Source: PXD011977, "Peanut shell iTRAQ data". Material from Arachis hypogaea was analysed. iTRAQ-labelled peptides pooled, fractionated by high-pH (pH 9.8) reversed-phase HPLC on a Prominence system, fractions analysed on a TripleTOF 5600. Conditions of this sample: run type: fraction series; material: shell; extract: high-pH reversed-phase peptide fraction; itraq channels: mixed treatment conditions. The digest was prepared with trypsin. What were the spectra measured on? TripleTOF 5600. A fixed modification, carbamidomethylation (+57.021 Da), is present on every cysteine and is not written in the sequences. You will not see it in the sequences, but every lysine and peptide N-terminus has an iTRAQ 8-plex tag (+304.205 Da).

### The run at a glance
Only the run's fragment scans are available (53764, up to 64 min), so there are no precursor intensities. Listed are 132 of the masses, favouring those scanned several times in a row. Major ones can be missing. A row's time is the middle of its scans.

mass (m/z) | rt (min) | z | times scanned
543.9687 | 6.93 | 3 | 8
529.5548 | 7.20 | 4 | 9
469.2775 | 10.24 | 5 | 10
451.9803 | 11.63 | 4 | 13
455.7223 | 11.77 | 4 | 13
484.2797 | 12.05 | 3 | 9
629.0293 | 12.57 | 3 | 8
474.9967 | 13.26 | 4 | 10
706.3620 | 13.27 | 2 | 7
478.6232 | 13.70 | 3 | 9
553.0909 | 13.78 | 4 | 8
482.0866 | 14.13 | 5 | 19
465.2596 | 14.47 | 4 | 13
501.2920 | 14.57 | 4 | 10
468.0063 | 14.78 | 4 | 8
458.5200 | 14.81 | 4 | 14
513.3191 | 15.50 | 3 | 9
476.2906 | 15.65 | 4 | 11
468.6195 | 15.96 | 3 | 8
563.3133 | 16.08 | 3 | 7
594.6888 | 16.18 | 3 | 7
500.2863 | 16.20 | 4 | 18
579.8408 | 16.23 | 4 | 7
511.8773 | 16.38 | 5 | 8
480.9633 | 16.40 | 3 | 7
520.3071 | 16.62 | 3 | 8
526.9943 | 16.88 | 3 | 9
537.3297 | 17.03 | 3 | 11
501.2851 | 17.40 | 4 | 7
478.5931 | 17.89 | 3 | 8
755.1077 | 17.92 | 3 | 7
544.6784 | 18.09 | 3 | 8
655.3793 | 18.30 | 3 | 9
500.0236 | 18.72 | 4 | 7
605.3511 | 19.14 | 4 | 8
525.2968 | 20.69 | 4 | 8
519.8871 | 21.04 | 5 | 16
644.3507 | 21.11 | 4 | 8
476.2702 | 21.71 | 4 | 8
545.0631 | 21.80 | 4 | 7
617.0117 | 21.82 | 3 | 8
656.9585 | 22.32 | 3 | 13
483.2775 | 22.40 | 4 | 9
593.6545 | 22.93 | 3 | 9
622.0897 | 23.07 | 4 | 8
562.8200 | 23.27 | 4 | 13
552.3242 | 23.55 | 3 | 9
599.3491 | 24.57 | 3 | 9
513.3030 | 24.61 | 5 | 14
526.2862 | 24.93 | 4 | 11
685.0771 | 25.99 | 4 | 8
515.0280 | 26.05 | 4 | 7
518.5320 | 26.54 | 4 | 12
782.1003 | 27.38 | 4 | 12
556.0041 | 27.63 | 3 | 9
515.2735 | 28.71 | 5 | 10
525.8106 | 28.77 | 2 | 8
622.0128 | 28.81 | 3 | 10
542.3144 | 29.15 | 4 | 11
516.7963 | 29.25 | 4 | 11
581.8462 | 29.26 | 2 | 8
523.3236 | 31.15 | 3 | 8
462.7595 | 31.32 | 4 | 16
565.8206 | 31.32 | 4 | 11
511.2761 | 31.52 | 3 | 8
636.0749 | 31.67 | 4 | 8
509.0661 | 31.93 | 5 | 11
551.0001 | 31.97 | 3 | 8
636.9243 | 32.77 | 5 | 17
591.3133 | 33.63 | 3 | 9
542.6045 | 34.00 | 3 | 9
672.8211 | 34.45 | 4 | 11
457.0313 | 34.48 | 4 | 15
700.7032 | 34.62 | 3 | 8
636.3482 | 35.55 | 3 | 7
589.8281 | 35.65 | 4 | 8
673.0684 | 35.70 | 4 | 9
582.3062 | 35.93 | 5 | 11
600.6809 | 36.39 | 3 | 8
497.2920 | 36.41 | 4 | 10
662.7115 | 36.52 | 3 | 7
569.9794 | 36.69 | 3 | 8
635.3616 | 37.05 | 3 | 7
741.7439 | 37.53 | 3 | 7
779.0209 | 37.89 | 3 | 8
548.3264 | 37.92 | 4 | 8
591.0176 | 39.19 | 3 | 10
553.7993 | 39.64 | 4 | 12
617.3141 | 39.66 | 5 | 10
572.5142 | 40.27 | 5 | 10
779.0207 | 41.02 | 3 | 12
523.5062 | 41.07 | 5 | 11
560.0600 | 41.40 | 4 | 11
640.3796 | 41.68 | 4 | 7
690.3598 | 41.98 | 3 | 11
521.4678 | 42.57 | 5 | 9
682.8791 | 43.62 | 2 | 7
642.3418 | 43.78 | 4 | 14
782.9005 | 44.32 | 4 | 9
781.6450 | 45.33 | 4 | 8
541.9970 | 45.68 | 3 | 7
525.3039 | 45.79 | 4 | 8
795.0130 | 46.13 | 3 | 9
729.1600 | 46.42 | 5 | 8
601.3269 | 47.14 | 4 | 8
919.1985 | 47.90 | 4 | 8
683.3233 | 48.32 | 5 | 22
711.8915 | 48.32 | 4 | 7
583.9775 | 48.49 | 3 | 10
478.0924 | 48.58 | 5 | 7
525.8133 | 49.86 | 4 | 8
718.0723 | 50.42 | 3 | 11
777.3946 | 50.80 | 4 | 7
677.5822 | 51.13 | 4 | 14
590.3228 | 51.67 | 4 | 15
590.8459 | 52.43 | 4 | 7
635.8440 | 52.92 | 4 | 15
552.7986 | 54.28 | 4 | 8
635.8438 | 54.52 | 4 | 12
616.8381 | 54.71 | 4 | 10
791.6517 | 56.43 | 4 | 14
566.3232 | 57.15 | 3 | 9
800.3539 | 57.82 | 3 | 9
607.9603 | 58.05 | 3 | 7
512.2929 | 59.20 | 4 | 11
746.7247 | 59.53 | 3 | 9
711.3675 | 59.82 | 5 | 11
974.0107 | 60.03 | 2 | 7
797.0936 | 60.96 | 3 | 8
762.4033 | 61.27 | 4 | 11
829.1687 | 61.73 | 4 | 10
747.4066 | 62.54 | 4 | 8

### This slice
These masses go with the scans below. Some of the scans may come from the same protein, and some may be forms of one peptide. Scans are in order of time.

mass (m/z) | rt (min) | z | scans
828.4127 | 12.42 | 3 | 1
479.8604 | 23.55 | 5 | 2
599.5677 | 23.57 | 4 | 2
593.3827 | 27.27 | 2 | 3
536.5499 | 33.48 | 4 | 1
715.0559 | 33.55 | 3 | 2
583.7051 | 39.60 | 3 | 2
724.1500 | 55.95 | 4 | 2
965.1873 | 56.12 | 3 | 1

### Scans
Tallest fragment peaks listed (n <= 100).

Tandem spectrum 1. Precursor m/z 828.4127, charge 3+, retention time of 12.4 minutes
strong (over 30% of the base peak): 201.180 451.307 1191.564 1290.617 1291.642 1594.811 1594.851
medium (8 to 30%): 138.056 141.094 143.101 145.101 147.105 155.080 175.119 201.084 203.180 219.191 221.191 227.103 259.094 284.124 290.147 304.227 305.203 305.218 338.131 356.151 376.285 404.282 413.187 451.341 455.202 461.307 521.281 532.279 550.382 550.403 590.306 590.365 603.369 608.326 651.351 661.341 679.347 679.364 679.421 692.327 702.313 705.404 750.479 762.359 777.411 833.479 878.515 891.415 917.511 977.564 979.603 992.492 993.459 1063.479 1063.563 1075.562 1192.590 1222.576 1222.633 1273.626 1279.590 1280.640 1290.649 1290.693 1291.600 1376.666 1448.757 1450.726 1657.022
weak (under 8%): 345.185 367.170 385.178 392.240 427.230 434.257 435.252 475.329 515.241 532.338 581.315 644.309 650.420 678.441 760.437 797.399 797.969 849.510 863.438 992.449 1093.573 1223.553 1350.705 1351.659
Fragment ions: 550.382 = y2, 679.421 = y3, 750.479 = y4, 392.240 = b1, 521.281 = b2, 608.326 = b3, 679.364 = b4, 863.438 = b6, 992.492 = b7, 1222.576 = b9, 1279.590 = b10, 1376.666 = b11, 590.306 = b3-18, 661.341 = b4-18
Candidate sequences: {"SESAPSETEGPEEVAEVK": "90%"}

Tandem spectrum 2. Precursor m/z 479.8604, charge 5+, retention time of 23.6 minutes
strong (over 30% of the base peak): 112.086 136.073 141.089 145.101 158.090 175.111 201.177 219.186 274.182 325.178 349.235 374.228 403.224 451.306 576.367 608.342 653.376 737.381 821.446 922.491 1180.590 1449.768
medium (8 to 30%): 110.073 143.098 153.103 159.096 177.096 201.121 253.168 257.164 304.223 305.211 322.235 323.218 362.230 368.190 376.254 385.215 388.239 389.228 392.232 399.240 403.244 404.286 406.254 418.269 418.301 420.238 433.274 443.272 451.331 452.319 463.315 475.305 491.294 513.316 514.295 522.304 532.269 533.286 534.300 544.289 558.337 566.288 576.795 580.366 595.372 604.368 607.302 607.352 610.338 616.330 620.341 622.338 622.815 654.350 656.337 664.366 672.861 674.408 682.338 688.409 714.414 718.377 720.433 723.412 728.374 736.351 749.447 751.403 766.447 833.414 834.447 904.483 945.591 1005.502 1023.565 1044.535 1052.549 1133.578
Fragment ions: 274.182 = y2, 403.224 = y3, 736.351 = y6, 833.414 = y7, 608.342 = y10^2, 672.861 = y11^2, 737.381 = y12^2, 821.446 = b5, 922.491 = b6, 1180.590 = b8, 1449.768 = b10, 158.090 = y1-17, 257.164 = y2-17, 385.215 = y3-18, 664.366 = y11-17^2, 728.374 = y12-18^2, 688.409 = b4-18, 904.483 = b6-18, 1052.549 = b16-18^2, 112.086 = imm R-17, 305.211 = cleaved tag
Candidate sequences: {"RGTSDTEELRLPEGFEVR": "99%"}

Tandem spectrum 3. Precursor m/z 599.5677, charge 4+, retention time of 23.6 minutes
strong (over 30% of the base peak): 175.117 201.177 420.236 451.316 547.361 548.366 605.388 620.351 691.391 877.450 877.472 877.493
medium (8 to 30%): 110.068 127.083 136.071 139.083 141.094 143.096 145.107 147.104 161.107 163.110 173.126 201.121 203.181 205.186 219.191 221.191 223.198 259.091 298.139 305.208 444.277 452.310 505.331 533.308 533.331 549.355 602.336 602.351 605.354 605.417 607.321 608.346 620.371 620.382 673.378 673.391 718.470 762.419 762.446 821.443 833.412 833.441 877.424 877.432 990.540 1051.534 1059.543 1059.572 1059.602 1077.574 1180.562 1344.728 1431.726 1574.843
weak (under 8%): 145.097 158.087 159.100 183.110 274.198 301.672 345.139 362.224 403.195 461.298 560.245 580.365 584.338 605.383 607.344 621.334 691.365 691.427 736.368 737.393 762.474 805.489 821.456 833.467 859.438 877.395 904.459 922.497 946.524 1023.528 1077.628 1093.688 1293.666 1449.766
The same neutral mass as scan 2, in a different charge state and at about the same time. Recurring here: scan 2's b5, b6, b10, y6, y7, y10^2 and y12^2.
Fragment ions: 175.117 = y1, 607.321 = y5, 736.368 = y6, 833.412 = y7, 608.346 = y10^2, 1344.728 = y11, 737.393 = y12^2, 1574.843 = y13, 821.443 = b5, 922.497 = b6, 1051.534 = b7, 1180.562 = b8, 1293.666 = b9, 1449.766 = b10, 602.351 = b3-17, 1431.726 = b10-18
Candidate sequences: {"RGTSDTEELRLPEGFEVR": "90%"}

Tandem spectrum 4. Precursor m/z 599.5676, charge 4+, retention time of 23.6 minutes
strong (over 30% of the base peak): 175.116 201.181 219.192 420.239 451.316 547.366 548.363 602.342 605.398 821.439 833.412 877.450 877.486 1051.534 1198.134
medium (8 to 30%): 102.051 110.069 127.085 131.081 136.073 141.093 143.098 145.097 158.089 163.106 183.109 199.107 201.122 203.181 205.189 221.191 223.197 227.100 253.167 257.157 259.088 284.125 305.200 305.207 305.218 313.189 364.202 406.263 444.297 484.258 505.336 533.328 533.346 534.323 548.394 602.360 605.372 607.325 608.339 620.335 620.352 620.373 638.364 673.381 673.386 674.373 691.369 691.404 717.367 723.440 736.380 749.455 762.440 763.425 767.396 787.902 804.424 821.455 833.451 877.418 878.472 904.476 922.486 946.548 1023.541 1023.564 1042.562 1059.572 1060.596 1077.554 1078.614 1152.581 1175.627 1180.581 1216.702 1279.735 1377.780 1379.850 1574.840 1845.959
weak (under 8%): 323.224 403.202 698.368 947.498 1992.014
Same precursor as scan 3 and at about the same time. Shared peaks include that scan's b6, b7, b8, y1, y5, y7, y10^2 and y13.
Fragment ions: 175.116 = y1, 607.325 = y5, 833.412 = y7, 608.339 = y10^2, 1574.840 = y13, 787.902 = y13^2, 821.439 = b5, 922.486 = b6, 1051.534 = b7, 1180.581 = b8, 1845.959 = b14, 257.157 = y2-17, 602.360 = b3-17, 804.424 = b5-17, 904.476 = b6-18, 1023.541 = a7, 1152.581 = a8
Candidate sequences: {"RGTSDTEELRLPEGFEVR": "90%"}

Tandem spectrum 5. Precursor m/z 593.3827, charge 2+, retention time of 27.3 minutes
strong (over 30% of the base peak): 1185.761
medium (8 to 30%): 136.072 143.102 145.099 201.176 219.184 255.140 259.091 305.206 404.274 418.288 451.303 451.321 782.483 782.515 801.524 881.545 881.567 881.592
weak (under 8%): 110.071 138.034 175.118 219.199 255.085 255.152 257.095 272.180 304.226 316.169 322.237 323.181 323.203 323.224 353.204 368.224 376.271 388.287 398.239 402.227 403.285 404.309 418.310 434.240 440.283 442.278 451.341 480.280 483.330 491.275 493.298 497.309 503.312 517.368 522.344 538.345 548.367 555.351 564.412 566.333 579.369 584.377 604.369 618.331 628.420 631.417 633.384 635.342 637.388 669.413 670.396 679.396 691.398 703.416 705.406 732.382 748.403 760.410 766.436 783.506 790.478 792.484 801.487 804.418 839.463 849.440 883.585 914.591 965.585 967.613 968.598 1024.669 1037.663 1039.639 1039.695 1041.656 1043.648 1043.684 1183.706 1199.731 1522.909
Fragment ions: 175.118 = y1, 442.278 = y4, 555.351 = y5, 669.413 = y6, 782.483 = y7, 404.274 = b1, 517.368 = b2, 631.417 = b3, 801.524 = b5, 914.591 = b6, 368.224 = y3-17, 538.345 = y5-17, 783.506 = b5-18, 584.377 = parent-18^2, 1185.761 = parent
Candidate sequences: {"VINLGLPR": "90%"}

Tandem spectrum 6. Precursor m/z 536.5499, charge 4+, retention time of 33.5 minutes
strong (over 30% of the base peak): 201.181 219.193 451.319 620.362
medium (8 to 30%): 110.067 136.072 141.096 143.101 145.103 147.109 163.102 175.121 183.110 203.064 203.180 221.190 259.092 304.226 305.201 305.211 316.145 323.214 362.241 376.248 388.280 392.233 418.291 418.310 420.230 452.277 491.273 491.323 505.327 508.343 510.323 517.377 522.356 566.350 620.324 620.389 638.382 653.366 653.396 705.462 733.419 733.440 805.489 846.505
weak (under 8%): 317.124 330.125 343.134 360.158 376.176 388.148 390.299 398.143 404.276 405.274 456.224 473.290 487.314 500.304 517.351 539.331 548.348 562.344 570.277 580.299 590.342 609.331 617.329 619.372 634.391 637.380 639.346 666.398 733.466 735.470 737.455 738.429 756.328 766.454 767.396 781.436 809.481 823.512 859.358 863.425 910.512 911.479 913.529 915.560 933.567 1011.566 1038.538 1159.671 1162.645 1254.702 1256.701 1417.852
Fragment ions: 451.319 = y1, 566.350 = y2, 653.366 = y3, 766.454 = y4, 910.512 = y6, 491.273 = y7^2, 418.291 = b1, 505.327 = b2, 620.362 = b3, 733.440 = b4, 933.567 = b6, 1162.645 = b8, 487.314 = b2-18, 915.560 = b6-18, 390.299 = a1, 388.148 = int SDNA, 305.211 = cleaved tag
Candidate sequences: {"ISDILSDNASGISDK": "99%"}

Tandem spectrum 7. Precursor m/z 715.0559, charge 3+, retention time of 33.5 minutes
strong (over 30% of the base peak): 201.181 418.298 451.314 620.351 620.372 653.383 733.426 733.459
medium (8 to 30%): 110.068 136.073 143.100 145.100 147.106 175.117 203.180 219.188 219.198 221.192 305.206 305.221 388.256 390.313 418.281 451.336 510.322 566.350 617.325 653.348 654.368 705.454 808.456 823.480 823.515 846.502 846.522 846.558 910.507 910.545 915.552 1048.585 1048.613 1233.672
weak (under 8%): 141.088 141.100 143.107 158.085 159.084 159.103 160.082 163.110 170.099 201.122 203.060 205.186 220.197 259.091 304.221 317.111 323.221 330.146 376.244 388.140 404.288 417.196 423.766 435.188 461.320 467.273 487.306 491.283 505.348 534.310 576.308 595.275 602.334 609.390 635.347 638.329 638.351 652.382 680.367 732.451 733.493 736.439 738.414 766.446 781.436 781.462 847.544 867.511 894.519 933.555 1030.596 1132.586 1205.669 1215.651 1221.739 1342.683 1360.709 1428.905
The same neutral mass as scan 6, at another charge and at about the same time. Shared peaks include that scan's b3, b4, b6, y1, y2, y4, y6 and y7^2.
Fragment ions: 451.314 = y1, 566.350 = y2, 653.383 = y3, 766.446 = y4, 823.480 = y5, 910.507 = y6, 491.283 = y7^2, 418.298 = b1, 620.351 = b3, 733.426 = b4, 846.522 = b5, 933.555 = b6, 1048.585 = b7, 1233.672 = b9, 602.334 = b3-18, 915.552 = b6-18, 1215.651 = b9-18, 1360.709 = b11-17, 1205.669 = a9, 317.111 = int SDN
Candidate sequences: {"ISDILSDNASGISDK": "99%"}

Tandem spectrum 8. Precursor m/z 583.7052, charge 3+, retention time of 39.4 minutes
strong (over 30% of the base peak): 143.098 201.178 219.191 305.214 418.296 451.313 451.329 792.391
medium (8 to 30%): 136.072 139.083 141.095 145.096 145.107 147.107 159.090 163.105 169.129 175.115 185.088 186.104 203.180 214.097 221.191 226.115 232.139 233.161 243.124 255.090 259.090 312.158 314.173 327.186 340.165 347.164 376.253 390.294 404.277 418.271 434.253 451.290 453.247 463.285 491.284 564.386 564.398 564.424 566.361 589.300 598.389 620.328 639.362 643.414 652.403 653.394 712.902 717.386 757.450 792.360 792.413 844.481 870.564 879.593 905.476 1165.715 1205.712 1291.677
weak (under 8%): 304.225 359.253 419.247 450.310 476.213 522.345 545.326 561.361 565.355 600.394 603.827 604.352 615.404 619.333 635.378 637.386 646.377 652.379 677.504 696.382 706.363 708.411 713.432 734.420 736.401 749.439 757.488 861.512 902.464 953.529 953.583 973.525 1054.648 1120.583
Fragment ions: 451.313 = y1, 564.398 = y2, 879.593 = y5, 418.296 = b1, 643.414 = b3, 757.450 = b4, 953.583 = b6-18, 390.294 = a1, 615.404 = a3, 453.247 = int PQNL, 305.214 = cleaved tag
Candidate sequences: {"LPQNLTTLLK": "99%"}

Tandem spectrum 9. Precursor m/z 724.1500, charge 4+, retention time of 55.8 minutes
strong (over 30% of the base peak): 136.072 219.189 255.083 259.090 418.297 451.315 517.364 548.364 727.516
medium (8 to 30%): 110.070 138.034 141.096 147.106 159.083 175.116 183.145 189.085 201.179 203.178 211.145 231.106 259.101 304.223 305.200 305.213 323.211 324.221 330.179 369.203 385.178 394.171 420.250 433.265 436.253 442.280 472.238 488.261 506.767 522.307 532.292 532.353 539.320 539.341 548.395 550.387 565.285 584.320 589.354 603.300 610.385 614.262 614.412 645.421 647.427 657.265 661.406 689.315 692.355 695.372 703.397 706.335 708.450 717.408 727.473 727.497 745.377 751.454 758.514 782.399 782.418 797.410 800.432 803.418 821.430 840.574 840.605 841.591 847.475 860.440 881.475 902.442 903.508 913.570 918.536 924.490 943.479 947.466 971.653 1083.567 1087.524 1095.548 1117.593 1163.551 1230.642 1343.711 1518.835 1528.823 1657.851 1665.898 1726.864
Fragment ions: 451.315 = y1, 548.364 = y2, 647.427 = y3, 324.221 = y3^2, 418.297 = b1, 517.364 = b2, 614.412 = b3, 727.497 = b4, 840.574 = b5, 110.070 = imm H, 136.072 = imm Y
Candidate sequences: {"IVPLLMEEFNYTNIHQVPK": "90%"}

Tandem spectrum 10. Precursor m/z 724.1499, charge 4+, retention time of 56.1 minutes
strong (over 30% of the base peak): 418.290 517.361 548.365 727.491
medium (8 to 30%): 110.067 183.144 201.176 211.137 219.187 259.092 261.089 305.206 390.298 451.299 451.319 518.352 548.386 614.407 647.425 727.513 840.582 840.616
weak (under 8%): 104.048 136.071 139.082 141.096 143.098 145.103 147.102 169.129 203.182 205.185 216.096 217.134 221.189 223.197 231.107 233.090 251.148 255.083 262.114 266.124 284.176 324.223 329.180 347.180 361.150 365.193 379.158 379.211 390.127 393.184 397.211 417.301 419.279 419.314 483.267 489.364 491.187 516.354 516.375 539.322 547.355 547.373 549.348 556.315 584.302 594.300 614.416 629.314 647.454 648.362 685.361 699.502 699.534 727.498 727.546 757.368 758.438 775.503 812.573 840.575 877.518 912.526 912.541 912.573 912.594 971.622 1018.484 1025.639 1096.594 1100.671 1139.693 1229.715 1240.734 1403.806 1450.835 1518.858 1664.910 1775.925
The same precursor as scan 9 and at about the same time. Shared peaks include scan 9's b1, b2, b3, b4, b5, y1, y2 and y3^2.
Fragment ions: 451.319 = y1, 548.365 = y2, 324.223 = y3^2, 775.503 = y4, 912.541 = y5, 1025.639 = y6, 1139.693 = y7, 1240.734 = y8, 1403.806 = y9, 1664.910 = y11, 685.361 = y14^3, 418.290 = b1, 517.361 = b2, 614.416 = b3, 727.498 = b4, 840.582 = b5, 971.622 = b6, 1100.671 = b7, 1229.715 = b8, 1775.925 = y12-18, 390.298 = a1, 489.364 = a2, 699.502 = a4, 216.096 = int TN, 251.148 = int IH, 259.092 = int EE, 261.089 = int ME, 266.124 = int HQ, 329.180 = int TNI, 361.150 = int NYT-18, 365.193 = int NIH, 379.158 = int NYT, 379.211 = int IHQ
Candidate sequences: {"IVPLLMEEFNYTNIHQVPK": "99%"}

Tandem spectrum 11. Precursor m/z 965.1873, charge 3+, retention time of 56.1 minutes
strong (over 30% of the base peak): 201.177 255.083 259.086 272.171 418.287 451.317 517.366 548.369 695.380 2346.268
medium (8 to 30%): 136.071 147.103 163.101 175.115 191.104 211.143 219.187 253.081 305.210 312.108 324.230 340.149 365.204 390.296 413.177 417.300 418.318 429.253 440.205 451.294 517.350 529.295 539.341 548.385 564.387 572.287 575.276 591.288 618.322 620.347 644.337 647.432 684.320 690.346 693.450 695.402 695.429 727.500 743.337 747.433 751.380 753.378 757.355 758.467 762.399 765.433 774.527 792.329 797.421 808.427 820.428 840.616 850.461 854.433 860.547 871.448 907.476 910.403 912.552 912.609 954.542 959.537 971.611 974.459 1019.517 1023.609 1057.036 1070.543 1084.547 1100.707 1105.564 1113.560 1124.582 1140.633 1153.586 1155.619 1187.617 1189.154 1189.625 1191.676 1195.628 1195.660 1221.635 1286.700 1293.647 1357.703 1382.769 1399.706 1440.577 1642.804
Same neutral mass as scan 10, at another charge and at about the same time. Recurring here: that scan's b2, b4, b6, y1, y2 and y5.
Fragment ions: 451.317 = y1, 548.369 = y2, 647.432 = y3, 912.552 = y5, 1189.154 = y17^2, 517.366 = b2, 727.500 = b4, 971.611 = b6, 2346.268 = b17, 758.467 = y4-17, 390.296 = a1, 959.537 = parent-17^3, 305.210 = cleaved tag
Candidate sequences: {"IVPLLMEEFNYTNIHQVPK": "90%"}

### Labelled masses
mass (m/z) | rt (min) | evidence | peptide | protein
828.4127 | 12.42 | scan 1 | SESAPSETEGPEEVAEVK | HP domain-containing protein (A0A444YHP5)
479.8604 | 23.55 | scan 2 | RGTSDTEELRLPEGFEVR | Glycosyltransferase (A0A444ZVQ8)
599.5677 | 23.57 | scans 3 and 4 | RGTSDTEELRLPEGFEVR | Glycosyltransferase (A0A444ZVQ8)
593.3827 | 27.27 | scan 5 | VINLGLPR | Large ribosomal subunit protein uL5c (A0A445DCY2)
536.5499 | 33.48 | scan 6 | ISDILSDNASGISDK | Glycosyltransferase (A0A444ZVQ8)
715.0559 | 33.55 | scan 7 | ISDILSDNASGISDK | Glycosyltransferase (A0A444ZVQ8)
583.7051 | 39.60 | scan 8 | LPQNLTTLLK | Glycosyltransferase (A0A444ZVQ8)
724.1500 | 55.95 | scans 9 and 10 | IVPLLMEEFNYTNIHQVPK | Large ribosomal subunit protein uL5c (A0A445DCY2)
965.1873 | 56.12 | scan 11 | IVPLLMEEFNYTNIHQVPK | Large ribosomal subunit protein uL5c (A0A445DCY2)

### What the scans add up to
- Scans 2, 3, 4, 6, 7 and 8: 3 peptides of Glycosyltransferase (Ahy_B03g062857, A0A444ZVQ8). These scans cover residues 56-65, 194-208 and 318-335 of its 466 residues.
- Scans 5, 9, 10 and 11: 2 peptides of Large ribosomal subunit protein uL5c (Ahy_A04g018107, A0A445DCY2). These scans cover residues 77-95 and 168-175 of its 272 residues.